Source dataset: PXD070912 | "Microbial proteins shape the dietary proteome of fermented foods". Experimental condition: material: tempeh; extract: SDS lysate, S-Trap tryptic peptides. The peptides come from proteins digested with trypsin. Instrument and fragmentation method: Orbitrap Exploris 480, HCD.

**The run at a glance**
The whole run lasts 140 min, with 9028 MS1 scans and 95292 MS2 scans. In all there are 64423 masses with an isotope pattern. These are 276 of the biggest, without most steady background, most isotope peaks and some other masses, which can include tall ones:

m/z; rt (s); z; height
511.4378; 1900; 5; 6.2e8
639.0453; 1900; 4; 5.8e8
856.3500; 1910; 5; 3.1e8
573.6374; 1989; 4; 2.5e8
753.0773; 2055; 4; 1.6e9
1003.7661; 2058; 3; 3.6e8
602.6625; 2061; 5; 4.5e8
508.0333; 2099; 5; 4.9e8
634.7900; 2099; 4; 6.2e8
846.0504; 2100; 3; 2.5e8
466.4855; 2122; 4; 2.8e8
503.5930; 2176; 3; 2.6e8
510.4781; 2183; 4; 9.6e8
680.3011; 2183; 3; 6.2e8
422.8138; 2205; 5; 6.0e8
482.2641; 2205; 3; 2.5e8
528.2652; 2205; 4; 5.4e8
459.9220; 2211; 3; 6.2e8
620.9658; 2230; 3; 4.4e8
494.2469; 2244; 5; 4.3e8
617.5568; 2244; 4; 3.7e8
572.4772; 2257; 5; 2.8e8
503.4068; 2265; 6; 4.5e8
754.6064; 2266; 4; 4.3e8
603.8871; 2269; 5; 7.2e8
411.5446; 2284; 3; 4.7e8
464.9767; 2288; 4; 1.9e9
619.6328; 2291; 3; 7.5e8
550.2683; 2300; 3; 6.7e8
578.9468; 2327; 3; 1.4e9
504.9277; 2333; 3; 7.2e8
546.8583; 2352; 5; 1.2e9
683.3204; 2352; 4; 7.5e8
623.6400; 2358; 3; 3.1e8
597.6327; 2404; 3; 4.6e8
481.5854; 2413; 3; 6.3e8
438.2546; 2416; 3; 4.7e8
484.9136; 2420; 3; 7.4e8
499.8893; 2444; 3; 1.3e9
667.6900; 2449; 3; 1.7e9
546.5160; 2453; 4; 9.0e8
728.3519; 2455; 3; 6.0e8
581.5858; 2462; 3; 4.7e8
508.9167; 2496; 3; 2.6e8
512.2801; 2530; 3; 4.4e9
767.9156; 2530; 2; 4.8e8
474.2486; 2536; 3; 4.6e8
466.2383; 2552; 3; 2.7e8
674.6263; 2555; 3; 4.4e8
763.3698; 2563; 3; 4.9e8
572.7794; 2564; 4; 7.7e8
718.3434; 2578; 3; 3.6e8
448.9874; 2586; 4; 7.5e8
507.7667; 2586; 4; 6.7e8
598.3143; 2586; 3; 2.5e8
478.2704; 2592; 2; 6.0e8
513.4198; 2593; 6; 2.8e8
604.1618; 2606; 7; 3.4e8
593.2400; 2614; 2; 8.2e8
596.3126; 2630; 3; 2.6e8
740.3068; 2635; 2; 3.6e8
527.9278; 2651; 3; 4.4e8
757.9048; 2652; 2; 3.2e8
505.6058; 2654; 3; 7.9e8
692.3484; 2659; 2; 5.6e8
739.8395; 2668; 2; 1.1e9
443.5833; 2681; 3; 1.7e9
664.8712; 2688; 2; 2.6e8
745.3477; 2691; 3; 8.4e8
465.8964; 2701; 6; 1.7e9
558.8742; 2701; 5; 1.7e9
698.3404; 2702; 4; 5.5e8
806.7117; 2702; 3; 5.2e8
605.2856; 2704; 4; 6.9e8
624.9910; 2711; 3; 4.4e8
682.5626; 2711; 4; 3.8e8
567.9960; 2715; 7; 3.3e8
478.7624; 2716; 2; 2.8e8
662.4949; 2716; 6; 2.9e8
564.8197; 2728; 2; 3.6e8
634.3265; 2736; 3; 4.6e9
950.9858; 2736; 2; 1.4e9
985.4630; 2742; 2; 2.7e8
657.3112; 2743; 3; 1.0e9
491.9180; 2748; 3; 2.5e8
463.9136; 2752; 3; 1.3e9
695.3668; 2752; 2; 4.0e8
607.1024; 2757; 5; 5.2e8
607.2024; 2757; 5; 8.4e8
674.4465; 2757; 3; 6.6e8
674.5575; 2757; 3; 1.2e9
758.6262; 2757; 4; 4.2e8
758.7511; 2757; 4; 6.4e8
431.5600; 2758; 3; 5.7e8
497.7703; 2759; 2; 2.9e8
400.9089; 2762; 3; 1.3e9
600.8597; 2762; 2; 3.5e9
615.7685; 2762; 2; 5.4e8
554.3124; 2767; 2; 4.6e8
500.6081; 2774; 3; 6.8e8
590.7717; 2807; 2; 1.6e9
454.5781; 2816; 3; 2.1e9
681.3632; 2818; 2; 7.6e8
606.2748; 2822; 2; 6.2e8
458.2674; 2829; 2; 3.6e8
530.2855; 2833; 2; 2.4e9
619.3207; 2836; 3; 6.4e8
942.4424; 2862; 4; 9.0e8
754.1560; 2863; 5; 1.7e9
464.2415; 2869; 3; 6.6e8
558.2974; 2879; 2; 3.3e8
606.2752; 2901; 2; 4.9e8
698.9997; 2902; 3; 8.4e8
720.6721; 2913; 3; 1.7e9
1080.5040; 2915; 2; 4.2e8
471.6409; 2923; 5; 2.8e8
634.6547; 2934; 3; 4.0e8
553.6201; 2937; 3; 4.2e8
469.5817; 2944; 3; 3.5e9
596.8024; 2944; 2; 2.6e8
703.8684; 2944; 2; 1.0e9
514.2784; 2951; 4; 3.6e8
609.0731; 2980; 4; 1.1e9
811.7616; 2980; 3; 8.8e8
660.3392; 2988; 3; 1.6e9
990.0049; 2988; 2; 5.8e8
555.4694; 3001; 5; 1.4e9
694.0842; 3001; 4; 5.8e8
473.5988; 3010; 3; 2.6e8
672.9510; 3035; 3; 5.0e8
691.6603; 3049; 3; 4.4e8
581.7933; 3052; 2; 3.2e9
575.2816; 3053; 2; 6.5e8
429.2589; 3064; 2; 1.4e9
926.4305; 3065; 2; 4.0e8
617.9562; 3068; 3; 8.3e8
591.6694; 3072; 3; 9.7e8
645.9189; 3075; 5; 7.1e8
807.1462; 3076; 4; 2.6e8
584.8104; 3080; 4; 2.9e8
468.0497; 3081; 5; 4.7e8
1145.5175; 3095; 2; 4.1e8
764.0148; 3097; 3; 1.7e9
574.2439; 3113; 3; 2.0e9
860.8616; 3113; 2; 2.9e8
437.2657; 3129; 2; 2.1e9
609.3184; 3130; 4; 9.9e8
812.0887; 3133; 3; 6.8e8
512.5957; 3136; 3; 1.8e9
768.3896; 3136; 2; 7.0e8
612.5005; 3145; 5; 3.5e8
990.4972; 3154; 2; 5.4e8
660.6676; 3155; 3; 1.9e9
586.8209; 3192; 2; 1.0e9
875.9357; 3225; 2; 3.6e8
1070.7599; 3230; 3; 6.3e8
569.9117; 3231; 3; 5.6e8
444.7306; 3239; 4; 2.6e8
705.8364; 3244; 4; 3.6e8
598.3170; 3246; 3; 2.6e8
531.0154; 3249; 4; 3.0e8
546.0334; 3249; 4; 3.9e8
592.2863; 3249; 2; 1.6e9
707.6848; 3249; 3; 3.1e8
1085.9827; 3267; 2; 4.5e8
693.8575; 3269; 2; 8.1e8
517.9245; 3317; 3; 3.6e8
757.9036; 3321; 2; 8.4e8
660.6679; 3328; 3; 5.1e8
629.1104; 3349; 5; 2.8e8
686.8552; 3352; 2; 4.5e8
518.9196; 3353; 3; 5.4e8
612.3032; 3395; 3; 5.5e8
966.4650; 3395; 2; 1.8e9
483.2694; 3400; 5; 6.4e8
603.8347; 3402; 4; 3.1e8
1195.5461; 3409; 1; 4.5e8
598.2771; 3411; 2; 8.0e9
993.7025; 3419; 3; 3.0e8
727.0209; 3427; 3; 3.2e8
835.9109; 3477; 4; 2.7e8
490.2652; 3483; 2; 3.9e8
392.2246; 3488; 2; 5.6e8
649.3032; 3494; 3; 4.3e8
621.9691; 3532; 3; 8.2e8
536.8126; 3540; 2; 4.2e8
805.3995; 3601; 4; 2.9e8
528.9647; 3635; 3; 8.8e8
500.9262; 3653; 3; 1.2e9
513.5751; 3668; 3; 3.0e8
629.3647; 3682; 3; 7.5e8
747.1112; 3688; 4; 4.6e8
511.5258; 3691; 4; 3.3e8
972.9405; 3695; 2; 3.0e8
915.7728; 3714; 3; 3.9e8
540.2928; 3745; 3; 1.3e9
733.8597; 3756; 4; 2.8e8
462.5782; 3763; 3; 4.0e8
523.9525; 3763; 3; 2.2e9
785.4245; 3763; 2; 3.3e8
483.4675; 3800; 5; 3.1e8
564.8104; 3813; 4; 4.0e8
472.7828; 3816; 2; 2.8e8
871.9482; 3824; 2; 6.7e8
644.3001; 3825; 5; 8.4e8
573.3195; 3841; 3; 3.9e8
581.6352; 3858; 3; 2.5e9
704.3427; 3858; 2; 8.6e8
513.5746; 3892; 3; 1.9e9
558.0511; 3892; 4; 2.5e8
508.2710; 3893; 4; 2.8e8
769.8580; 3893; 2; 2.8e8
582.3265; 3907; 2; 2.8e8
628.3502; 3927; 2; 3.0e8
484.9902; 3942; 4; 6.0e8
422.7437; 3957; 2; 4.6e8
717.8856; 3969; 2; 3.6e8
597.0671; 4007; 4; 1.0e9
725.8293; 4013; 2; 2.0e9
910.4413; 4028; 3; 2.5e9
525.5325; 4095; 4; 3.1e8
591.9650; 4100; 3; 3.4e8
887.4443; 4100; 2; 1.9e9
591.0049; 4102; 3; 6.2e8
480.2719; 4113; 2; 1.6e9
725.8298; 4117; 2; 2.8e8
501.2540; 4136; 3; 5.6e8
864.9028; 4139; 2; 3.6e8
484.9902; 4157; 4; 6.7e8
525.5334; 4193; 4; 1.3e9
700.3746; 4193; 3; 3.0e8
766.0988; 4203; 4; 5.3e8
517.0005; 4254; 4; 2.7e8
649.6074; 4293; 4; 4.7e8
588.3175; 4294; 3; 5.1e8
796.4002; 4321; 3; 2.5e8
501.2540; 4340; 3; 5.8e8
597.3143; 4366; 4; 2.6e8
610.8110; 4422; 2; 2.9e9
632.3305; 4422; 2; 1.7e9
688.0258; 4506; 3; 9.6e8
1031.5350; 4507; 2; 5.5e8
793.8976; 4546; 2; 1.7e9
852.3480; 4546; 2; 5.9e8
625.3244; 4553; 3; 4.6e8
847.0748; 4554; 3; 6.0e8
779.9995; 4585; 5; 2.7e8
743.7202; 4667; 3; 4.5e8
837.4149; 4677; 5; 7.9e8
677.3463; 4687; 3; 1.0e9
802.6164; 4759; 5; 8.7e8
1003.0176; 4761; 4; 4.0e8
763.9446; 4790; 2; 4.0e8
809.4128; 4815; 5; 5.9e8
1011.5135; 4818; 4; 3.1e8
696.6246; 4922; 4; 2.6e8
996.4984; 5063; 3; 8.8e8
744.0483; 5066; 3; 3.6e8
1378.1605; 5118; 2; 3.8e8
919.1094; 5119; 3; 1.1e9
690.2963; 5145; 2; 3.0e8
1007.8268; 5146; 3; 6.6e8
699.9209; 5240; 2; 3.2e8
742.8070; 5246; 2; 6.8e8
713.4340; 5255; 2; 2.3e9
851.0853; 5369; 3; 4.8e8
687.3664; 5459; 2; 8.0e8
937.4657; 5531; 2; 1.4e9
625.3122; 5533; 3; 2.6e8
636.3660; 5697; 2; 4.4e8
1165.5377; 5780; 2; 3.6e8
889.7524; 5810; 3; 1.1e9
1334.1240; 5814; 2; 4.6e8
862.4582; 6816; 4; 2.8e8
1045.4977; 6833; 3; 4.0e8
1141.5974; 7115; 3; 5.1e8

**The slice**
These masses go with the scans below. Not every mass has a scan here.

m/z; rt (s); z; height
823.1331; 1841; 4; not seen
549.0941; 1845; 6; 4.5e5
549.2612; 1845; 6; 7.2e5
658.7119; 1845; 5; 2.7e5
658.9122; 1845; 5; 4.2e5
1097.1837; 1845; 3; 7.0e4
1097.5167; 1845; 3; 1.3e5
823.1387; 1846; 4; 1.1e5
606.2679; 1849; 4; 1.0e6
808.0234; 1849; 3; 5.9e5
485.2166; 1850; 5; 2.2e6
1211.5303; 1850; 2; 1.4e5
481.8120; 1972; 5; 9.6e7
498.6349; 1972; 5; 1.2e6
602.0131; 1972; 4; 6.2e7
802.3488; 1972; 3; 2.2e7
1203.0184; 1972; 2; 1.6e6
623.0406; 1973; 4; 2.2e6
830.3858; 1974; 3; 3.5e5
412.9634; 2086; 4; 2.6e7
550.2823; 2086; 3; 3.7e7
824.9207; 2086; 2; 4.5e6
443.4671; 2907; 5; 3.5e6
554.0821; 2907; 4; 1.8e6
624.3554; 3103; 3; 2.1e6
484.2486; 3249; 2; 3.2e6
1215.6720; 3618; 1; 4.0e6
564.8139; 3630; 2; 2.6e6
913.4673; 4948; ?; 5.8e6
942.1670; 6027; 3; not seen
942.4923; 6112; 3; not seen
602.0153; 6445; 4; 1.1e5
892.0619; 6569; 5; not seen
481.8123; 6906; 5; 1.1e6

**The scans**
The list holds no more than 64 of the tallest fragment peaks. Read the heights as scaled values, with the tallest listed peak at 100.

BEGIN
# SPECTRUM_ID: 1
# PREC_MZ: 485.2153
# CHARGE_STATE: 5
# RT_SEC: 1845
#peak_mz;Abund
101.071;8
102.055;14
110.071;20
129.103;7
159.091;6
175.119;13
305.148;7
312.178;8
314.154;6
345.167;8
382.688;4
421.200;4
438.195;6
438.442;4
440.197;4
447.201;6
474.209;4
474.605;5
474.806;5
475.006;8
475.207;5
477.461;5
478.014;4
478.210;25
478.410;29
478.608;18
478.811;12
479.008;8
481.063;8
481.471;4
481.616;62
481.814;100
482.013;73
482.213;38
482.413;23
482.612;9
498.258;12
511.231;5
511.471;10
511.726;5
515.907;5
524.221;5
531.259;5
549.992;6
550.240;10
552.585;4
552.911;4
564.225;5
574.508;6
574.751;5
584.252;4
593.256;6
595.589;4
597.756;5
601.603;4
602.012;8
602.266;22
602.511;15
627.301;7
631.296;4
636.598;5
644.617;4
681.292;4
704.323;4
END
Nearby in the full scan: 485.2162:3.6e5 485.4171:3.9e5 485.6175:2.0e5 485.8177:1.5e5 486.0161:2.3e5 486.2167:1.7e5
Peaks accounted for: {"101.071": "a1+", "102.055": "immonium E", "110.071": "immonium H", "159.091": "immonium W", "175.119": "y1+", "305.148": "y4-H2O++", "312.178": "y2+", "314.154": "y4++", "345.167": "b3-H2O+", "382.688": "y5++", "438.195": "y6-H2O++", "440.197": "y16^5", "447.201": "y6++", "474.209": "b4-NH3+", "481.616": "prec-H2O^5", "481.814": "prec-NH3^5", "482.013": "prec-NH3^5 isotope", "482.213": "prec-NH3^5 2nd isotope", "482.413": "prec-NH3^5 3rd isotope", "498.258": "y3+", "511.726": "y7++", "564.225": "b9-NH3++", "601.603": "y13+++", "602.266": "b5-H2O+", "627.301": "y4+", "631.296": "y9-NH3++", "644.617": "y14+++", "704.323": "y10++"}
Candidate: QPHQEEEHEQKEEHEWHR
Reliability: 0.99

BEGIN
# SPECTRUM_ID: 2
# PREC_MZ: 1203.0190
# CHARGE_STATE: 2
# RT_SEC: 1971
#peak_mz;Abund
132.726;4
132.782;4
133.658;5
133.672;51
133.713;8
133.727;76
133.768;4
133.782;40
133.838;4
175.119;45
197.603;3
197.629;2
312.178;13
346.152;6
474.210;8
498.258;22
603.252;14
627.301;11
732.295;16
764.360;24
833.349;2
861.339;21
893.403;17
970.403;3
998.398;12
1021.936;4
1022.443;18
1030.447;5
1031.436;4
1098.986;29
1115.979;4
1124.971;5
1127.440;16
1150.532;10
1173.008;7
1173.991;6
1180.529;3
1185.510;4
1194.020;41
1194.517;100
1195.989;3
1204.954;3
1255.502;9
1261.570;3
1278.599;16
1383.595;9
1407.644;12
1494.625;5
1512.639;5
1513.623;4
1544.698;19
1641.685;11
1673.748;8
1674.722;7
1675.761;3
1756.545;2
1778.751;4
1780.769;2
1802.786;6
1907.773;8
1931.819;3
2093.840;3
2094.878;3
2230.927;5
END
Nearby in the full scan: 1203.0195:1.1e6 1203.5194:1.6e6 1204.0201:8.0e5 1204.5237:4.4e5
Relative to scan 1, the neutral mass is about 17.02 Da lighter. The peaks in common include scan 1's y1+, y2+, y3+ and y4+.
Peaks accounted for: {"175.119": "y1+", "312.178": "y2+", "346.152": "b3+", "474.210": "b4+", "498.258": "y3+", "603.252": "b5+", "627.301": "y4+", "732.295": "b6+", "764.360": "y5+", "833.349": "a7+", "861.339": "b7+", "893.403": "y6+", "970.403": "a8+", "998.398": "b8+", "1021.936": "y15-NH3++", "1022.443": "y7+", "1030.447": "y15++", "1098.986": "y16++", "1127.440": "b9+", "1150.532": "y8+", "1194.020": "prec-H2O++", "1194.517": "prec-NH3++", "1255.502": "b10+", "1261.570": "y9-NH3+", "1278.599": "y9+", "1383.595": "b11+", "1407.644": "y10+", "1494.625": "b12-H2O+", "1512.639": "b12+", "1544.698": "y11+", "1641.685": "b13+", "1673.748": "y12+", "1778.751": "b14+", "1802.786": "y13+", "1907.773": "b15+", "1931.819": "y14+", "2230.927": "b17+"}
Candidate: [Gln->pyro-Glu]-QPHQEEEHEQKEEHEWHR
Reliability: 0.99

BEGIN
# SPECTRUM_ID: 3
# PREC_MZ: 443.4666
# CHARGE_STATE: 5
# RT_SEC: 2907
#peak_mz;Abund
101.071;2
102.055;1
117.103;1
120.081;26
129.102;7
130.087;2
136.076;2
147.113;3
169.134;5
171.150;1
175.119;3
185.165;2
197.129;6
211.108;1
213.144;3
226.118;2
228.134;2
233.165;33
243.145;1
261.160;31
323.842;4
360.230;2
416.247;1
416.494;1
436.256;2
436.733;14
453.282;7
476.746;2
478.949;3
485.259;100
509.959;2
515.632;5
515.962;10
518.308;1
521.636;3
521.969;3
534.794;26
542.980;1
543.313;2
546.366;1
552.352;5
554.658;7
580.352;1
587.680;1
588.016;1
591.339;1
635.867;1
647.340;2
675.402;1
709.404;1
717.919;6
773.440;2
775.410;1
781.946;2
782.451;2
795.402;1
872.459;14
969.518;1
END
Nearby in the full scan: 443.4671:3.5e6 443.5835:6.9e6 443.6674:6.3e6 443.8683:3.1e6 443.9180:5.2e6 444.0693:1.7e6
Peaks accounted for: {"101.071": "immonium Q", "102.055": "immonium E", "120.081": "immonium F", "129.102": "y1-H2O+", "130.087": "y1-NH3+", "147.113": "y1+", "226.118": "b2-NH3+", "243.145": "b2+", "436.256": "b4-NH3+", "453.282": "b4+", "478.949": "y12+++", "521.636": "y13+++", "521.969": "y13+++ isotope", "546.366": "y5+", "552.352": "b5+", "554.658": "y14+++", "580.352": "y10++", "587.680": "y15+++", "588.016": "y15+++ isotope", "635.867": "y11-NH3++", "675.402": "y6+", "709.404": "y12-NH3++", "717.919": "y12++", "773.440": "y13-NH3++", "781.946": "y13++", "782.451": "y13++ isotope"}
Candidate: NKPLVVQFQKLDKESLAKK
Reliability: 0.99
Probably mixed in: FLVPPQESQKR/3 at m/z 443.58, with y1+ 175.119, b2+ 261.160, b3+ 360.230, y4+ 518.308, y6+ 775.410, y7+ 872.459, y8+ 969.518

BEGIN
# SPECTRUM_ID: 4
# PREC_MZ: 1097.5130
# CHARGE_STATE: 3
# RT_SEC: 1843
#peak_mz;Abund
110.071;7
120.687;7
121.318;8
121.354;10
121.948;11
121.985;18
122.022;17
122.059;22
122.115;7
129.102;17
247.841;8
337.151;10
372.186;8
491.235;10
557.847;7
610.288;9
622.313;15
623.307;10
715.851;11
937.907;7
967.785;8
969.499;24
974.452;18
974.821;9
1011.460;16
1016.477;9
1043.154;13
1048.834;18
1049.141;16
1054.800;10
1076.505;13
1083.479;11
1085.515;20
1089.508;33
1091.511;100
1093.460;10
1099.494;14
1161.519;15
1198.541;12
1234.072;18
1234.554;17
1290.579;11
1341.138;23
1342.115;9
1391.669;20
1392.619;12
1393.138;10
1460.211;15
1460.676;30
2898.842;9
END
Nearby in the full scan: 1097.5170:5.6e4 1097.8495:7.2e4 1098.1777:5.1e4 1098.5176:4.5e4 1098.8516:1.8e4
Peaks accounted for: {"110.071": "immonium H", "129.102": "y1-H2O+", "372.186": "b3+", "491.235": "b4-H2O+", "610.288": "b5+", "622.313": "y10++", "969.499": "y8+", "1016.477": "y28+++", "1091.511": "prec-H2O+++", "1161.519": "b22++", "1198.541": "y22++", "1234.072": "y23++", "1290.579": "y24++", "1341.138": "y25++", "1391.669": "y26++"}
Candidate: ENKHTTIAASTSTTDTSDAN[Deamidated]HHPTTEHEKK
Reliability: 0.70

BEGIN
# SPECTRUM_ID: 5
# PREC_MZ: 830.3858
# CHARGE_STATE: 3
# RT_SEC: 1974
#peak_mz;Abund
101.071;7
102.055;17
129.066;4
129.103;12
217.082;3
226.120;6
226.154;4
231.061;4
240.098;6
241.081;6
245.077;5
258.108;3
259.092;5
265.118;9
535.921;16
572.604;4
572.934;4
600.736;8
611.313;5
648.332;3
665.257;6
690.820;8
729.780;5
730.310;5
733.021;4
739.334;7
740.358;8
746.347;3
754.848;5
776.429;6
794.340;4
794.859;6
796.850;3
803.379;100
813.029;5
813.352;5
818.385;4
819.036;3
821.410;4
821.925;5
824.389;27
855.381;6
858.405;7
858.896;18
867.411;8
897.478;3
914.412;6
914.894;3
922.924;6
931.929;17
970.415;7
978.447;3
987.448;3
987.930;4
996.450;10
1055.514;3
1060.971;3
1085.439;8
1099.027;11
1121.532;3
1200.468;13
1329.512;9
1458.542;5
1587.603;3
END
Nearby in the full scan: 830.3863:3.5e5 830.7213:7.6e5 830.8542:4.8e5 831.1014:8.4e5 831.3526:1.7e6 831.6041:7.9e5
Peaks accounted for: {"102.055": "a1+", "129.103": "y1-H2O+", "265.118": "a2+", "733.021": "y21+++", "739.334": "b14++", "796.850": "b15++", "821.925": "y15++", "824.389": "prec-H2O+++", "897.478": "y8+", "1055.514": "y20++", "1099.027": "y21++"}
Candidate: EYSGDASHKSKEASDYASETAKK
Reliability: 0.60

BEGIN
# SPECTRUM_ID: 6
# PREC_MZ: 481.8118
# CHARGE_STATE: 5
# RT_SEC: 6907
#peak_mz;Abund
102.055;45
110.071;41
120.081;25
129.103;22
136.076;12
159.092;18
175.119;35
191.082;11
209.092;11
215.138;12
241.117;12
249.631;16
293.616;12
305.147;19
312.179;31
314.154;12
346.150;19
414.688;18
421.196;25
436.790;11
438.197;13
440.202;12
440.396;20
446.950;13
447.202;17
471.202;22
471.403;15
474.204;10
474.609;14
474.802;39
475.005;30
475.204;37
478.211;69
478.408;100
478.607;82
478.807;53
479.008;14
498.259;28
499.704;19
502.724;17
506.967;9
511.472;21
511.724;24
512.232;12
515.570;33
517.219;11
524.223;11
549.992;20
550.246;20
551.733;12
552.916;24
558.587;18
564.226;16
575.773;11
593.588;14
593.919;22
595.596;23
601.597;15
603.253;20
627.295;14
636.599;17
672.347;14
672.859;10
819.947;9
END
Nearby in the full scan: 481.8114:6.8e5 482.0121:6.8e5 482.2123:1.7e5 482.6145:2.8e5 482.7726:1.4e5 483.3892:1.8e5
Same neutral mass as scan 2, at another charge, but 82 min later. Shared peaks include that scan's b3+, b4+, b5+, y1+, y2+, y3+ and y4+.
Peaks accounted for: {"102.055": "immonium E", "110.071": "immonium H", "159.092": "immonium W", "175.119": "y1+", "191.082": "b2-H2O+", "209.092": "b2+", "241.117": "y3-NH3++", "249.631": "y3++", "293.616": "b5-NH3++", "305.147": "y4-H2O++", "312.179": "y2+", "314.154": "y4++", "346.150": "b3+", "438.197": "y6-H2O++", "447.202": "y6++", "474.204": "b4+", "478.211": "prec-H2O^5", "478.408": "prec-NH3^5", "478.607": "prec-NH3^5 isotope", "478.807": "prec-NH3^5 2nd isotope", "479.008": "prec-NH3^5 3rd isotope", "498.259": "y3+", "499.704": "b8++", "502.724": "y7-H2O++", "511.724": "y7++", "515.570": "y11+++", "558.587": "y12+++", "564.226": "b9++", "575.773": "y8++", "593.588": "b14+++", "593.919": "b14+++ isotope", "601.597": "y13+++", "603.253": "b5+", "627.295": "y4+", "636.599": "b15+++"}
Candidate: [Gln->pyro-Glu]-QPHQEEEHEQKEEHEWHR
Reliability: 0.99

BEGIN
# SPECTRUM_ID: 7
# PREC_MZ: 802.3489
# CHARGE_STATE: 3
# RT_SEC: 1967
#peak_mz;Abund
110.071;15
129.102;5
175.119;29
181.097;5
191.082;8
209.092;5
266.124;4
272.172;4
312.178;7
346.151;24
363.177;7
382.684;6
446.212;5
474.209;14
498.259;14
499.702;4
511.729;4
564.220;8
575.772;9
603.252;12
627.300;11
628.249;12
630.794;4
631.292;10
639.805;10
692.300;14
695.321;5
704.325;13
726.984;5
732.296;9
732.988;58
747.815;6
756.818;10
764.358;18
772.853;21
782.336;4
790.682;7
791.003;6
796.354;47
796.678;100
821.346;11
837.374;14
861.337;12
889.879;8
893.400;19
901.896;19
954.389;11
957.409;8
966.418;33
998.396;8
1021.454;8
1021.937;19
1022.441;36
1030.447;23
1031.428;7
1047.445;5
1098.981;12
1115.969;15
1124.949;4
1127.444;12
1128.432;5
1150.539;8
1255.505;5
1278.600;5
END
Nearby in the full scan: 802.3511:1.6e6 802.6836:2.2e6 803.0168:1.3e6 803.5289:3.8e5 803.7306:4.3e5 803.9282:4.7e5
Same neutral mass as scan 2, in a different charge state and at about the same time. The peaks in common include that scan's y4+, y5+, y6+, y7+, y8+, y9+, y15++ and y16++.
Peaks accounted for: {"110.071": "immonium H", "175.119": "y1+", "181.097": "a2+", "191.082": "b2-H2O+", "209.092": "b2+", "266.124": "internal HQ", "312.178": "y2+", "346.151": "b3+", "363.177": "internal PHQ", "382.684": "y5++", "446.212": "a4+", "474.209": "b4+", "498.259": "y3+", "499.702": "b8++", "511.729": "y7++", "564.220": "b9++", "575.772": "y8++", "603.252": "b5+", "627.300": "y4+", "628.249": "b10++", "630.794": "y9-H2O++", "631.292": "y9-NH3++", "639.805": "y9++", "692.300": "b11++", "695.321": "y10-H2O++", "704.325": "y10++", "732.296": "b6+", "732.988": "y16+++", "747.815": "b12-H2O++", "756.818": "b12++", "764.358": "y5+", "772.853": "y11++", "796.354": "prec-H2O+++", "796.678": "prec-NH3+++", "821.346": "b13++", "837.374": "y12++", "861.337": "b7+", "889.879": "b14++", "893.400": "y6+", "901.896": "y13++", "954.389": "b15++", "957.409": "y14-H2O++", "966.418": "y14++", "998.396": "b8+", "1021.937": "y15-NH3++", "1022.441": "y7+", "1030.447": "y15++", "1047.445": "b16++", "1098.981": "y16++", "1115.969": "b17++", "1127.444": "b9+", "1150.539": "y8+", "1255.505": "b10+", "1278.600": "y9+"}
Candidate: [Gln->pyro-Glu]-QPHQEEEHEQKEEHEWHR
Reliability: 0.99

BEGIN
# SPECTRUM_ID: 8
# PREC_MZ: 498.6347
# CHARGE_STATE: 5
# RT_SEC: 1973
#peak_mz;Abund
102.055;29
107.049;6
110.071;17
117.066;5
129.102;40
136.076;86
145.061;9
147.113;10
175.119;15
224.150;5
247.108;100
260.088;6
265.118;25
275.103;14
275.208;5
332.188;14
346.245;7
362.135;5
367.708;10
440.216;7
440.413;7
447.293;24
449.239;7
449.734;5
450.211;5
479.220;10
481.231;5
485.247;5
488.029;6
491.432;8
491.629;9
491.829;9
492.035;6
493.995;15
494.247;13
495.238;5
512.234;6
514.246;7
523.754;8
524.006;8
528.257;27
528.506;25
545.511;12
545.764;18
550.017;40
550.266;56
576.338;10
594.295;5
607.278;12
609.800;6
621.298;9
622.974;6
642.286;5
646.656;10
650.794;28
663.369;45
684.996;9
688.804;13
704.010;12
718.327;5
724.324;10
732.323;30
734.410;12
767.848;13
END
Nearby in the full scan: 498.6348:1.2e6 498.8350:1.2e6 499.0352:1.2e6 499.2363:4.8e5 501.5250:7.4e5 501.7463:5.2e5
Peaks accounted for: {"102.055": "a1+", "110.071": "immonium H", "117.066": "internal SG-CO", "129.102": "y1-H2O+", "136.076": "immonium Y", "145.061": "internal SG", "147.113": "y1+", "224.150": "y4++", "260.088": "internal SGD", "265.118": "a2+", "275.103": "b2-H2O+", "275.208": "y2+", "332.188": "y6++", "346.245": "y3+", "362.135": "b3-H2O+", "367.708": "y7++", "440.216": "y21^5", "440.413": "y21^5 isotope", "447.293": "y4+", "449.239": "y8++", "495.238": "prec-NH3^5", "550.266": "y10++", "576.338": "y5+", "622.974": "y17+++", "646.656": "y18+++", "663.369": "y6+", "684.996": "y19+++", "704.010": "y20+++", "734.410": "y7+"}
Candidate: EYSGDASHKSKEASDYASETAKK
Reliability: 0.99

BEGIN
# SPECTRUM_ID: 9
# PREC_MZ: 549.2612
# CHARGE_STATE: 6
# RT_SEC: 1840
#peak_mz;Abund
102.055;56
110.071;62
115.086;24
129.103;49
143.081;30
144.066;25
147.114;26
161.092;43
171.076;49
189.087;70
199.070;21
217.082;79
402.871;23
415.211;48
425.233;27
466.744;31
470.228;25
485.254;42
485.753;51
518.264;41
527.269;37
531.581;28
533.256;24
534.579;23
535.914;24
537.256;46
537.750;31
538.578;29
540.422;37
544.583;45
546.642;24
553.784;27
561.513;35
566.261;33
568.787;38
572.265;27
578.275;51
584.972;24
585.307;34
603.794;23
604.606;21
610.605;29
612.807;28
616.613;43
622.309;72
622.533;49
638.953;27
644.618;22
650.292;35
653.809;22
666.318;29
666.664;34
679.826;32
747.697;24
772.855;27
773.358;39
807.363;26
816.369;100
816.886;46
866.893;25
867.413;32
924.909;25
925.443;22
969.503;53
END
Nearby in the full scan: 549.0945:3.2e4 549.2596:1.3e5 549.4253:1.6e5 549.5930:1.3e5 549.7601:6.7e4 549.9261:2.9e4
Peaks accounted for: {"102.055": "a1+", "110.071": "immonium H", "129.103": "y1-H2O+", "147.114": "y1+", "415.211": "y10+++", "485.254": "y8++", "485.753": "y8++ isotope", "518.264": "b10-H2O++", "527.269": "b10++", "544.583": "y14+++", "553.784": "y9++", "568.787": "b11-H2O++", "578.275": "y15+++", "612.807": "b12-NH3++", "616.613": "y16+++", "622.309": "y10++", "650.292": "y17+++", "679.826": "y11++", "772.855": "y13++", "773.358": "y13++ isotope", "807.363": "y14-H2O++", "816.369": "y14++", "866.893": "y15++", "969.503": "y8+"}
Candidate: ENKHTTIAASTSTTDTSDAN[Deamidated]HHPTTEHEKK
Reliability: 0.85

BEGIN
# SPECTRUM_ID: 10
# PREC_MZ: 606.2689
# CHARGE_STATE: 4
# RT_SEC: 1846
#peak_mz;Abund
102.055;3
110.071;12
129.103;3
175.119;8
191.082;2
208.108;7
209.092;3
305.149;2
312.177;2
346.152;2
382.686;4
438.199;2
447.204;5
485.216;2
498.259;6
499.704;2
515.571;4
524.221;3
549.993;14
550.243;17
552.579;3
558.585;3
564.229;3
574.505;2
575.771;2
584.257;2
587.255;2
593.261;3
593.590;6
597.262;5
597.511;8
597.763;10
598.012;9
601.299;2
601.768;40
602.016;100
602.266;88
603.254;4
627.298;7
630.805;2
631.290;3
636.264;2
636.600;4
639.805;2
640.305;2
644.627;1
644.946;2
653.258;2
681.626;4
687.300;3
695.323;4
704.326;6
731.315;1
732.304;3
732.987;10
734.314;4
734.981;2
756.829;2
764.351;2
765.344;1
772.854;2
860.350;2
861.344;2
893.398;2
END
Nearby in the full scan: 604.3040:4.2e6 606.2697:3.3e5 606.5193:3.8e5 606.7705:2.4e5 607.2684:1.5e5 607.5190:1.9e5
Same neutral mass as scan 1, at another charge and at about the same time. Shared peaks include that scan's y1+, y2+, y3+, y4+, y5++, y6++ and y10++.
Peaks accounted for: {"102.055": "immonium E", "110.071": "immonium H", "175.119": "y1+", "208.108": "b2-H2O+", "209.092": "b2-NH3+", "305.149": "y4-H2O++", "312.177": "y2+", "346.152": "b3-NH3+", "382.686": "y5++", "438.199": "y6-H2O++", "447.204": "y6++", "498.259": "y3+", "499.704": "b8-NH3++", "515.571": "y11+++", "549.993": "y16++++", "550.243": "y16++++ isotope", "558.585": "y12+++", "564.229": "b9-NH3++", "575.771": "y8++", "601.768": "prec-H2O++++", "602.016": "prec-NH3++++", "602.266": "b5-H2O+", "603.254": "b5-NH3+", "627.298": "y4+", "630.805": "y9-H2O++", "631.290": "y9-NH3++", "639.805": "y9++", "640.305": "y9++ isotope", "687.300": "y15+++", "695.323": "y10-H2O++", "704.326": "y10++", "731.315": "b6-H2O+", "732.304": "b6-NH3+", "732.987": "y16+++", "756.829": "b12-NH3++", "764.351": "y5+", "765.344": "b12++", "772.854": "y11++", "860.350": "b7-H2O+", "861.344": "b7-NH3+", "893.398": "y6+"}
Candidate: QPHQEEEHEQKEEHEWHR
Reliability: 0.99

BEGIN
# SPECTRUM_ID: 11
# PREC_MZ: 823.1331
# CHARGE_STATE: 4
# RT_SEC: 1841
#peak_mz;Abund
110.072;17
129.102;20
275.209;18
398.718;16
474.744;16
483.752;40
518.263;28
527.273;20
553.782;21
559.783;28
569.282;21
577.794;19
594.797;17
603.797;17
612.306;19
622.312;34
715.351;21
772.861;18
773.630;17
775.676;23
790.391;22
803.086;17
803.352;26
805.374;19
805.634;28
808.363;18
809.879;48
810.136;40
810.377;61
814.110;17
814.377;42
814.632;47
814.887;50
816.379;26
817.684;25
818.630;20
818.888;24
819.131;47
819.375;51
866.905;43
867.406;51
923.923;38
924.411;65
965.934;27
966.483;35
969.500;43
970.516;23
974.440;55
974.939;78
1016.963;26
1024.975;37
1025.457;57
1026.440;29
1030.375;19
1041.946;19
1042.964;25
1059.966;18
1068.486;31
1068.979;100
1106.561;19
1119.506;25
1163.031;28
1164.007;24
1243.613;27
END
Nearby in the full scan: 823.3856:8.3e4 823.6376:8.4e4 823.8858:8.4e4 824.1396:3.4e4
Compared with scan 9, the neutral mass is about 1.02 Da lighter. The peaks in common include that scan's b10++, y8+, y9++ and y10++.
Peaks accounted for: {"110.072": "immonium H", "129.102": "y1-H2O+", "275.209": "y2+", "474.744": "b9-H2O++", "483.752": "b9++", "518.263": "b10-H2O++", "527.273": "b10++", "553.782": "y9++", "569.282": "b11-NH3++", "577.794": "b11++", "612.306": "b12-H2O++", "622.312": "y10++", "818.630": "prec-H2O++++", "818.888": "prec-NH3++++", "923.923": "y16++", "965.934": "y17-NH3++", "966.483": "b9+", "969.500": "y8+", "974.440": "y17++", "974.939": "y17++ isotope", "1024.975": "y18++", "1059.966": "y19-NH3++", "1068.486": "y19++", "1106.561": "y9+", "1243.613": "y10+"}
Candidate: ENKHTTIAASTSTTDTSDANHHPTTEHEKK
Reliability: 0.90

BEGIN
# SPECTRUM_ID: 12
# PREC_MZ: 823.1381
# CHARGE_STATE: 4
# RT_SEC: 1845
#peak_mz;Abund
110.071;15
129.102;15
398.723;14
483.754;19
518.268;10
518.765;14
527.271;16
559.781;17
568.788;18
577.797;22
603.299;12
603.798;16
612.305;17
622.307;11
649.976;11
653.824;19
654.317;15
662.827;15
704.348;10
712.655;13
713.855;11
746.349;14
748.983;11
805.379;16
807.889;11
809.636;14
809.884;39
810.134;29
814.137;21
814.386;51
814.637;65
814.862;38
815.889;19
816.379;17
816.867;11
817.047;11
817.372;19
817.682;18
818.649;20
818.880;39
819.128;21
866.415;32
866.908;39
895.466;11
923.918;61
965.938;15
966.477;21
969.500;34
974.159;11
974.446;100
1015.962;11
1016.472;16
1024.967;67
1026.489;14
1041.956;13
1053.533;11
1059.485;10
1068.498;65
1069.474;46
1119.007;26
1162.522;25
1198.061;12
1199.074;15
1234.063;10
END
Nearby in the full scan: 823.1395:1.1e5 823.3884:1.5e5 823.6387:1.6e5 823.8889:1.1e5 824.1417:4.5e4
Same precursor as scan 11 and at about the same time. Recurring here: that scan's b10++, b11++, y8+, y10++, y16++, y17++, y18++ and y19++.
Peaks accounted for: {"110.071": "immonium H", "129.102": "y1-H2O+", "483.754": "b9++", "518.268": "b10-H2O++", "518.765": "b10-NH3++", "527.271": "b10++", "568.788": "b11-H2O++", "577.797": "b11++", "612.305": "b12-H2O++", "622.307": "y10++", "649.976": "y17+++", "662.827": "b13-H2O++", "712.655": "y19+++", "713.855": "b14-NH3++", "746.349": "y20+++", "815.889": "y14++", "818.649": "prec-H2O++++", "818.880": "prec-NH3++++", "819.128": "prec-NH3++++ isotope", "866.415": "y15++", "895.466": "b8+", "923.918": "y16++", "965.938": "y17-NH3++", "969.500": "y8+", "974.446": "y17++", "1015.962": "y18-H2O++", "1016.472": "y18-NH3++", "1024.967": "y18++", "1053.533": "b10+", "1059.485": "y19-H2O++", "1068.498": "y19++", "1119.007": "y20++", "1162.522": "y21++", "1198.061": "y22++"}
Candidate: ENKHTTIAASTSTTDTSDANHHPTTEHEKK
Reliability: 0.90

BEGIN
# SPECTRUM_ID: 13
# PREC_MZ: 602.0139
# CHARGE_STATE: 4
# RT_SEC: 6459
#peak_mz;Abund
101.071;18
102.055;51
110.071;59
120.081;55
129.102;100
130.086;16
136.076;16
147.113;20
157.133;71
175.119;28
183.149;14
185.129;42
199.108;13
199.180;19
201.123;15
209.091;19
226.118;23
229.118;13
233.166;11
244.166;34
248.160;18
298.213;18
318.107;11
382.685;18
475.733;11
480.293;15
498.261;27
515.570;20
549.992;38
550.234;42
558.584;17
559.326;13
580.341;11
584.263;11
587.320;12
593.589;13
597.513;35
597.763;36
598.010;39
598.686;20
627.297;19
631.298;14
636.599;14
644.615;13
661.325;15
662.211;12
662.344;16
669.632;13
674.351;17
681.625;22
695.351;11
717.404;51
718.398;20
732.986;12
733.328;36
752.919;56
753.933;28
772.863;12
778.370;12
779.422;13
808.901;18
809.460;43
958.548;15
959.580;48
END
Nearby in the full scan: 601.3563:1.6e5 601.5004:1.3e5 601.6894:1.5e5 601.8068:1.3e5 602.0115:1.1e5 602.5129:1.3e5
Peaks accounted for: none
Candidate: unknown

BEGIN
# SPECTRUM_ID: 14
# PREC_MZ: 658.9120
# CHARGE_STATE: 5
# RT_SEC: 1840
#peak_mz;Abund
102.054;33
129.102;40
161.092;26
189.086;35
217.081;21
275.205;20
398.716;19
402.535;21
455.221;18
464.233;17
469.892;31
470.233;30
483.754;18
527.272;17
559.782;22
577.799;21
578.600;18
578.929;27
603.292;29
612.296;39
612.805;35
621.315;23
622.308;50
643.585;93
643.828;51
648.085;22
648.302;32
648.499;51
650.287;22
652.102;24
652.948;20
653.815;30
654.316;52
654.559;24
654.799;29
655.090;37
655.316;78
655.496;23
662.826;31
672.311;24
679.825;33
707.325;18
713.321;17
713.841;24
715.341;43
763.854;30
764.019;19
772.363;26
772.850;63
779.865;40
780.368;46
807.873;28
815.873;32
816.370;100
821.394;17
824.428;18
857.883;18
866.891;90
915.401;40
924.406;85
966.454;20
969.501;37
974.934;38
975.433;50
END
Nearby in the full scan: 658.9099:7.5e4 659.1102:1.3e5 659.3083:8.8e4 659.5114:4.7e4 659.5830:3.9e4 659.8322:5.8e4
Same neutral mass as scan 9, at another charge and at about the same time. Shared peaks include that scan's b10++, y8+, y10++, y11++, y13++, y14++, y15++ and y17+++.
Peaks accounted for: {"102.054": "a1+", "129.102": "y1-H2O+", "161.092": "internal ST-CO", "189.086": "internal ST", "217.081": "internal TD", "275.205": "y2+", "483.754": "b9++", "527.272": "b10++", "577.799": "b11++", "612.296": "b12-H2O++", "612.805": "b12-NH3++", "621.315": "b12++", "622.308": "y10++", "650.287": "y17+++", "655.316": "prec-H2O^5", "655.496": "prec-NH3^5", "662.826": "b13-H2O++", "679.825": "y11++", "713.841": "b14-NH3++", "715.341": "y12++", "763.854": "y13-H2O++", "772.850": "y13++", "779.865": "b15++", "780.368": "b15++ isotope", "807.873": "y14-NH3++", "816.370": "y14++", "821.394": "b16-H2O++", "824.428": "b7+", "857.883": "y15-H2O++", "866.891": "y15++", "915.401": "y16-H2O++", "924.406": "y16++", "969.501": "y8+", "974.934": "y17++", "975.433": "y17++ isotope"}
Candidate: ENKHTTIAASTSTTDTSDAN[Deamidated]HHPTTEHEKK
Reliability: 0.95

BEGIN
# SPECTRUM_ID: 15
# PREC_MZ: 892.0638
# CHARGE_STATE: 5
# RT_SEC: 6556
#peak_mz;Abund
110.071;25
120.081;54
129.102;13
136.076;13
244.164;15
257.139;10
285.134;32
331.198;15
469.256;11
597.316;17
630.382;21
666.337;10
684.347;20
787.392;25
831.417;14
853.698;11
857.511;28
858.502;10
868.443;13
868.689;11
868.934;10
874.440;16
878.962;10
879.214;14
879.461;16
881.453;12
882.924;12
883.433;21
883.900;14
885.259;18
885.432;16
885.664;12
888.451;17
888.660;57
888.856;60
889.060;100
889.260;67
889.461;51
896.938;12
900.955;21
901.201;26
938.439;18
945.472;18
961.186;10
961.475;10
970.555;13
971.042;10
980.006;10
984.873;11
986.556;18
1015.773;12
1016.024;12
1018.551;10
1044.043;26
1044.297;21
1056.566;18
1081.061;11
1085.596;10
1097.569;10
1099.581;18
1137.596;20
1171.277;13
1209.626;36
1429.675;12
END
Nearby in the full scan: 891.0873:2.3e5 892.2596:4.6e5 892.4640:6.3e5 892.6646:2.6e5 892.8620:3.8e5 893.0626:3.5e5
Peaks accounted for: {"110.071": "immonium H", "120.081": "immonium F", "129.102": "y1-H2O+", "244.164": "y2+", "257.139": "a2+", "285.134": "b2+", "331.198": "y3+", "469.256": "b4+", "597.316": "b5+", "630.382": "y6+", "666.337": "b6-H2O+", "684.347": "b6+", "831.417": "b7+", "857.511": "y9+", "888.451": "prec-H2O^5", "888.660": "prec-NH3^5", "888.856": "prec-NH3^5 isotope", "889.060": "prec-NH3^5 2nd isotope", "889.260": "prec-NH3^5 3rd isotope", "945.472": "b8+", "970.555": "y18++", "986.556": "y10+", "1056.566": "y29+++", "1085.596": "y20++", "1099.581": "y30+++", "1137.596": "y31+++", "1171.277": "y32+++"}
Candidate: HFLAQSFNTNEDIAEKLQSLDDERKQIVTVEGGLSVISPK
Reliability: 0.40

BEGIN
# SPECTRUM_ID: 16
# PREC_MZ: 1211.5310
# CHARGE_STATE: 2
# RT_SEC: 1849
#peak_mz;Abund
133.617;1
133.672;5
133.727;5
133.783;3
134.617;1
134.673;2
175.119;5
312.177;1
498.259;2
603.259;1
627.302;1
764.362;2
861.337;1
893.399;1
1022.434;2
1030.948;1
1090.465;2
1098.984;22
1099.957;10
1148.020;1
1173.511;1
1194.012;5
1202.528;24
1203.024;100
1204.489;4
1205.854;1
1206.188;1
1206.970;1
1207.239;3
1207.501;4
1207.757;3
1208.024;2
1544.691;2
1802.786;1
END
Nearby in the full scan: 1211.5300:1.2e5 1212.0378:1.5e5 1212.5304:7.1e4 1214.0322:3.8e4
The same neutral mass as scan 10, in a different charge state and at about the same time. Shared peaks include that scan's y1+, y2+, y3+, y4+, y5+ and y6+.
Peaks accounted for: {"175.119": "y1+", "312.177": "y2+", "498.259": "y3+", "603.259": "b5-NH3+", "627.302": "y4+", "764.362": "y5+", "861.337": "b7-NH3+", "893.399": "y6+", "1022.434": "y7+", "1090.465": "y16-NH3++", "1098.984": "y16++", "1202.528": "prec-H2O++", "1203.024": "prec-NH3++", "1544.691": "y11+", "1802.786": "y13+"}
Candidate: QPHQEEEHEQKEEHEWHR
Reliability: 0.99

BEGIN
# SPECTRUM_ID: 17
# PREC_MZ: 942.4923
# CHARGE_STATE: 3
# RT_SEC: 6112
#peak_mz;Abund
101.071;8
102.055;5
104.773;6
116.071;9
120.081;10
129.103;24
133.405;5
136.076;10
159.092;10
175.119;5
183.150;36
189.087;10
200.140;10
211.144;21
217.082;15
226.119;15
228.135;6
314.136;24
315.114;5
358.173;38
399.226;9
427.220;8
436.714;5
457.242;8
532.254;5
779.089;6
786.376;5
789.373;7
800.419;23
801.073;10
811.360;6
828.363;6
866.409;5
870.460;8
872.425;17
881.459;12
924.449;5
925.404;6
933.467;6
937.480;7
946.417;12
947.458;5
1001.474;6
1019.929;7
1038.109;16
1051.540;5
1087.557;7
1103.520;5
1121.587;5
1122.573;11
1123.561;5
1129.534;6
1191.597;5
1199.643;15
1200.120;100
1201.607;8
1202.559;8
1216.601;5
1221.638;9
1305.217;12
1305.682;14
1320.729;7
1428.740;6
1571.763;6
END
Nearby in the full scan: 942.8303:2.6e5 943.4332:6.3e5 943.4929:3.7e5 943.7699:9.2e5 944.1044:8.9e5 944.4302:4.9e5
Peaks accounted for: {"102.055": "immonium E", "120.081": "immonium F", "129.103": "y1-H2O+", "189.087": "a2+", "217.082": "b2+", "314.136": "b3+", "399.226": "a4+", "427.220": "b4+", "870.460": "y24+++", "1122.573": "y10+", "1191.597": "y22-NH3++", "1200.120": "y22++", "1221.638": "y11+"}
Candidate: SEPIPEANDEPVKVVVGN[Deamidated]SLEDIVFK
Reliability: 0.70

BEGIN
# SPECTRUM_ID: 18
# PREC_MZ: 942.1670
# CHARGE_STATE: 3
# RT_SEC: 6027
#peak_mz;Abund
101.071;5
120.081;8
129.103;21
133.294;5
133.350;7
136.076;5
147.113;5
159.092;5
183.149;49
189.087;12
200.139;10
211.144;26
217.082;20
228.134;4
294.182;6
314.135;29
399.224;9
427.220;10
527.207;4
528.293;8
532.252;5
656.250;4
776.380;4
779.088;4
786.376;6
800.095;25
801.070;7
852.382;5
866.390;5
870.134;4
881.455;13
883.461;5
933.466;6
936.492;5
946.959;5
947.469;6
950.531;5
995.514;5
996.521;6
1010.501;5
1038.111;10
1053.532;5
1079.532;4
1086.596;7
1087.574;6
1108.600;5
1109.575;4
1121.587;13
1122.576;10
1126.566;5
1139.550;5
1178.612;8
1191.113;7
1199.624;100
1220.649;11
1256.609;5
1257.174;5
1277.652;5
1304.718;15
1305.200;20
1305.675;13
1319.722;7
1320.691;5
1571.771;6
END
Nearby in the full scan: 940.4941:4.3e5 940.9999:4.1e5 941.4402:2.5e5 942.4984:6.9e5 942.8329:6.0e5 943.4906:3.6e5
Peaks accounted for: {"120.081": "immonium F", "129.103": "y1-H2O+", "147.113": "y1+", "189.087": "a2+", "217.082": "b2+", "294.182": "y2+", "314.135": "b3+", "399.224": "a4+", "427.220": "b4+", "527.207": "internal PEAND", "656.250": "internal PEANDE", "870.134": "y24+++", "936.492": "prec-NH3+++", "950.531": "y8+", "1086.596": "y20++", "1121.587": "y10+", "1191.113": "y22-NH3++", "1199.624": "y22++", "1220.649": "y11+", "1304.718": "y24++", "1319.722": "y12+"}
Candidate: SEPIPEANDEPVKVVVGNSLEDIVFK
Reliability: 0.90

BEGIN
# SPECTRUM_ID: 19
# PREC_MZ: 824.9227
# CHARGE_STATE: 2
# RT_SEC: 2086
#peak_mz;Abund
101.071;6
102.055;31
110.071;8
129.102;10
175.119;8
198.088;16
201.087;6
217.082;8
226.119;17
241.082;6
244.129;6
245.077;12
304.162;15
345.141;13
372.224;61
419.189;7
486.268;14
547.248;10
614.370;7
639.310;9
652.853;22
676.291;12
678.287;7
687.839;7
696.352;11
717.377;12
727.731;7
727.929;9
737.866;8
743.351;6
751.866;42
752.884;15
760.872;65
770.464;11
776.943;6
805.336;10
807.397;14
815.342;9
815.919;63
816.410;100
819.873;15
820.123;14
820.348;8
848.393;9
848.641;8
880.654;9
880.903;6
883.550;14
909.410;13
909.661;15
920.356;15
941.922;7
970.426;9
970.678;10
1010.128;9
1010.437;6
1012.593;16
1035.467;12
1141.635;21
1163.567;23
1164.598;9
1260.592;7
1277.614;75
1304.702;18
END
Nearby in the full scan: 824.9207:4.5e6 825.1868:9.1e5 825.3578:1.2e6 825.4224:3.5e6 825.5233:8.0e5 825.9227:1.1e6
Peaks accounted for: {"101.071": "immonium Q", "102.055": "immonium E", "129.102": "y1-H2O+", "198.088": "b3-H2O+", "201.087": "internal AE", "226.119": "internal PQ", "345.141": "b4+", "372.224": "y3+", "486.268": "y4+", "639.310": "b11++", "652.853": "y10++", "687.839": "b12++", "717.377": "y11++", "743.351": "b13-NH3++", "751.866": "b13++", "770.464": "y6+", "815.919": "prec-H2O++", "816.410": "prec-NH3++", "883.550": "y7+", "1012.593": "y8+", "1035.467": "b9+", "1141.635": "y9+", "1163.567": "b10+", "1260.592": "b11-NH3+", "1277.614": "b11+", "1304.702": "y10+"}
Candidate: GSAEYEELRKNPQK
Reliability: 0.99

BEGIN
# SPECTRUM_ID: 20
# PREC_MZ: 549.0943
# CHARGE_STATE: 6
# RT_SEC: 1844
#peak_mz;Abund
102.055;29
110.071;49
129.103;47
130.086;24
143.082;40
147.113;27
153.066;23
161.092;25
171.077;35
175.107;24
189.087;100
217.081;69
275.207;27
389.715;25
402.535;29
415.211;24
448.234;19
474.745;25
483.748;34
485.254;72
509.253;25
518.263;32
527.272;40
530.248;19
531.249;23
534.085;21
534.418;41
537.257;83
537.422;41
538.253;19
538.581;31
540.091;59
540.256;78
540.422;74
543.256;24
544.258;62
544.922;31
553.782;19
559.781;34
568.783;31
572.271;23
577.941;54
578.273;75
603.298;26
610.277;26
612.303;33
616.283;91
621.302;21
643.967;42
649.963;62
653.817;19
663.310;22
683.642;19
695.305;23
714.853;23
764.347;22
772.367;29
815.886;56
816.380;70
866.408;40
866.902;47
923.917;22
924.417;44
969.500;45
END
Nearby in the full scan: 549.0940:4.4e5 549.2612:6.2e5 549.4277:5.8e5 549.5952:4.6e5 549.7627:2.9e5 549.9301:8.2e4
The same neutral mass as scan 12, at another charge and at about the same time. The peaks in common include scan 12's b9++, b10++, y8+, y14++, y15++, y16++ and y17+++.
Peaks accounted for: {"102.055": "a1+", "110.071": "immonium H", "129.103": "y1-H2O+", "130.086": "y1-NH3+", "143.082": "internal AA", "147.113": "y1+", "161.092": "internal ST-CO", "171.077": "internal ST-H2O", "189.087": "internal ST", "217.081": "internal TD", "275.207": "y2+", "415.211": "y10+++", "448.234": "b8++", "474.745": "b9-H2O++", "483.748": "b9++", "485.254": "y8++", "509.253": "b4+", "518.263": "b10-H2O++", "527.272": "b10++", "544.258": "y14+++", "553.782": "y9++", "568.783": "b11-H2O++", "577.941": "y15+++", "578.273": "y15+++ isotope", "612.303": "b12-H2O++", "616.283": "y16+++", "621.302": "b12++", "649.963": "y17+++", "683.642": "y18+++", "714.853": "y12++", "772.367": "y13++", "815.886": "y14++", "866.408": "y15++", "866.902": "y15++ isotope", "923.917": "y16++", "924.417": "y16++ isotope", "969.500": "y8+"}
Candidate: ENKHTTIAASTSTTDTSDANHHPTTEHEKK
Reliability: 0.99

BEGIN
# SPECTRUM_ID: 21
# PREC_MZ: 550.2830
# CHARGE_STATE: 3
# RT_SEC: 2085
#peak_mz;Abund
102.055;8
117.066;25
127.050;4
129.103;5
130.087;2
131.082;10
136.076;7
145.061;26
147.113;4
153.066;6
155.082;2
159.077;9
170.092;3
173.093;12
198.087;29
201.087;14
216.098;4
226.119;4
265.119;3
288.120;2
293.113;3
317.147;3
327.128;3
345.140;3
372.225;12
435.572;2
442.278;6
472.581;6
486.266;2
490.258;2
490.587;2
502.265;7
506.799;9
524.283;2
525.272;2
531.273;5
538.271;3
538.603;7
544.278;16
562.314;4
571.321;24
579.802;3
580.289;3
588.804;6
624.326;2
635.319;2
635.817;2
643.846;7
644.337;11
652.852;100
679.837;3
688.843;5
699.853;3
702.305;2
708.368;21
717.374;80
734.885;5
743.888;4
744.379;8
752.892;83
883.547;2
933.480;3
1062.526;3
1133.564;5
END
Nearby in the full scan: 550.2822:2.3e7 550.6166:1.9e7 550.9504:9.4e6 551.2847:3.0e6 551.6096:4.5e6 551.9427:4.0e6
The same neutral mass as scan 19, in a different charge state and at about the same time. Shared peaks include that scan's b4+, y3+, y4+, y7+, y10++ and y11++.
Peaks accounted for: {"102.055": "immonium E", "117.066": "a2+", "127.050": "b2-H2O+", "129.103": "y1-H2O+", "130.087": "y1-NH3+", "131.082": "internal SA-CO", "136.076": "immonium Y", "145.061": "b2+", "147.113": "y1+", "159.077": "internal SA", "173.093": "internal AE-CO", "198.087": "b3-H2O+", "201.087": "internal AE", "216.098": "b3+", "226.119": "internal PQ", "265.119": "internal EY-CO", "288.120": "internal SAE", "293.113": "internal EY", "317.147": "a4+", "327.128": "b4-H2O+", "345.140": "b4+", "372.225": "y3+", "442.278": "y7++", "486.266": "y4+", "502.265": "y12+++", "506.799": "y8++", "531.273": "y13+++", "544.278": "prec-H2O+++", "562.314": "y9-H2O++", "571.321": "y9++", "643.846": "y10-H2O++", "644.337": "y10-NH3++", "652.852": "y10++", "708.368": "y11-H2O++", "717.374": "y11++", "743.888": "y12-H2O++", "744.379": "y12-NH3++", "752.892": "y12++", "883.547": "y7+"}
Candidate: GSAEYEELRKNPQK
Reliability: 0.99

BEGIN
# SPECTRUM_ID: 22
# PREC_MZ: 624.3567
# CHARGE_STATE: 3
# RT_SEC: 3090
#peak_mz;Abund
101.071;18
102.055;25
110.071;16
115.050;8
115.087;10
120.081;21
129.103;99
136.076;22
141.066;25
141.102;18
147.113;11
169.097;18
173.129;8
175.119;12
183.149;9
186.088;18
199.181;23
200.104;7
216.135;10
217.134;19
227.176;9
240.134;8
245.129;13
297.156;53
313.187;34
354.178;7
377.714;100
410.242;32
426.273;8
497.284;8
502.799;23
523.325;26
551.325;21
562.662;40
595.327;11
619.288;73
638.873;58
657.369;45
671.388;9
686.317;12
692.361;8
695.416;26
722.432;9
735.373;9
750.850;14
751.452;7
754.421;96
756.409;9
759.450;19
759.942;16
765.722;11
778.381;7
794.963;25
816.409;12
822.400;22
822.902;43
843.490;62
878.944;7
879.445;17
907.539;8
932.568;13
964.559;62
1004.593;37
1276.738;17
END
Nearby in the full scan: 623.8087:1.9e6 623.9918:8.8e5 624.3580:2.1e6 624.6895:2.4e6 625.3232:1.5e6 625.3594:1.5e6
Peaks accounted for: {"101.071": "immonium Q", "115.050": "b2+", "175.119": "y1+", "186.088": "b3+", "240.134": "internal APA", "297.156": "internal PAQ", "313.187": "internal AQL", "354.178": "b5+", "377.714": "y7++", "410.242": "internal PAQL", "426.273": "internal LPSK", "523.325": "internal PSKPL", "562.662": "y16+++", "595.327": "b7+", "638.873": "y12++", "657.369": "y6+", "695.416": "y13++", "754.421": "y7+", "759.450": "y14++", "794.963": "y15++", "843.490": "y16++", "964.559": "y9+", "1276.738": "y12+"}
Candidate: GGAPAQLPSKPLPPSQAVR
Reliability: 0.99

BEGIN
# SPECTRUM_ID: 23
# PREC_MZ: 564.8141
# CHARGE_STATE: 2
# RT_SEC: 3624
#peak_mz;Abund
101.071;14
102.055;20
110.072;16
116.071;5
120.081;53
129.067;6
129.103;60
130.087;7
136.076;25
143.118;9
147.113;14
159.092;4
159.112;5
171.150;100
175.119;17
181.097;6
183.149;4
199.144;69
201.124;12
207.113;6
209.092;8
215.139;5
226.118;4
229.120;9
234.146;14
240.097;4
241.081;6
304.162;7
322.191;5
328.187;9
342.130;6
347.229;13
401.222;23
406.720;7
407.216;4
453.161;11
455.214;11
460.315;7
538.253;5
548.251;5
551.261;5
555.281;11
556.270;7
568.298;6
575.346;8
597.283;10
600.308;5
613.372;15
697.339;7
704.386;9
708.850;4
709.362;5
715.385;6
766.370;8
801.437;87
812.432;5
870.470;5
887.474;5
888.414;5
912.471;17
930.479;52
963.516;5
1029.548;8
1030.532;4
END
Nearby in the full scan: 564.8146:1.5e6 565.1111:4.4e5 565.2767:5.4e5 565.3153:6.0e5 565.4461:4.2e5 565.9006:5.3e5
Peaks accounted for: {"102.055": "immonium E", "129.103": "y1-H2O+", "130.087": "y1-NH3+", "147.113": "y1+", "171.150": "a2+", "199.144": "b2+", "201.124": "internal IS", "229.120": "internal VE", "234.146": "y2+", "328.187": "b3+", "342.130": "internal PED", "347.229": "y3+", "401.222": "y7++", "455.214": "internal VEPE", "460.315": "y4+", "568.298": "internal PEDII", "575.346": "y5+", "704.386": "y6+", "801.437": "y7+", "912.471": "y8-H2O+", "930.479": "y8+", "1029.548": "y9+"}
Candidate: VVEPEDIISK
Reliability: 0.99

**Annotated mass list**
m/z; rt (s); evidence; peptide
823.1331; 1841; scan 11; ENKHTTIAASTSTTDTSDANHHPTTEHEKK
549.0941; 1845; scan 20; ENKHTTIAASTSTTDTSDANHHPTTEHEKK
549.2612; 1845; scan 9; ENKHTTIAASTSTTDTSDAN[Deamidated]HHPTTEHEKK
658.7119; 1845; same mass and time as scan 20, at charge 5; ENKHTTIAASTSTTDTSDANHHPTTEHEKK
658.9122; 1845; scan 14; ENKHTTIAASTSTTDTSDAN[Deamidated]HHPTTEHEKK
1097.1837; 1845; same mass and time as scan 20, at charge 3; ENKHTTIAASTSTTDTSDANHHPTTEHEKK
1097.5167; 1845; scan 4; ENKHTTIAASTSTTDTSDAN[Deamidated]HHPTTEHEKK (uncertain)
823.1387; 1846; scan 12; ENKHTTIAASTSTTDTSDANHHPTTEHEKK
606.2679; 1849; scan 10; QPHQEEEHEQKEEHEWHR
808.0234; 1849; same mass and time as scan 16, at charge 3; QPHQEEEHEQKEEHEWHR
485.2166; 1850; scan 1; QPHQEEEHEQKEEHEWHR
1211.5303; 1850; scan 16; QPHQEEEHEQKEEHEWHR
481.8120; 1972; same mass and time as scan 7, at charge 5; [Gln->pyro-Glu]-QPHQEEEHEQKEEHEWHR
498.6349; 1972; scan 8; EYSGDASHKSKEASDYASETAKK
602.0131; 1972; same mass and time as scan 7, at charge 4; [Gln->pyro-Glu]-QPHQEEEHEQKEEHEWHR
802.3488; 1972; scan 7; [Gln->pyro-Glu]-QPHQEEEHEQKEEHEWHR
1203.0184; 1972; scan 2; [Gln->pyro-Glu]-QPHQEEEHEQKEEHEWHR
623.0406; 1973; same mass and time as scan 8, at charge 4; EYSGDASHKSKEASDYASETAKK
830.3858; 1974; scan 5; EYSGDASHKSKEASDYASETAKK (uncertain)
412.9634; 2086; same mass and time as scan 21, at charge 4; GSAEYEELRKNPQK
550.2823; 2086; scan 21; GSAEYEELRKNPQK
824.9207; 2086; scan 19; GSAEYEELRKNPQK
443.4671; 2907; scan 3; NKPLVVQFQKLDKESLAKK
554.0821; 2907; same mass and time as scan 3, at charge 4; NKPLVVQFQKLDKESLAKK
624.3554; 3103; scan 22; GGAPAQLPSKPLPPSQAVR
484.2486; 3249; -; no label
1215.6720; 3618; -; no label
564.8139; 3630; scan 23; VVEPEDIISK
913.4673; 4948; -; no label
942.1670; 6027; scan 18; SEPIPEANDEPVKVVVGNSLEDIVFK
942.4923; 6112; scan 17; SEPIPEANDEPVKVVVGN[Deamidated]SLEDIVFK (uncertain)
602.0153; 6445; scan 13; no label
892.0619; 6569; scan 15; HFLAQSFNTNEDIAEKLQSLDDERKQIVTVEGGLSVISPK (only a guess)
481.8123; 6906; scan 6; [Gln->pyro-Glu]-QPHQEEEHEQKEEHEWHR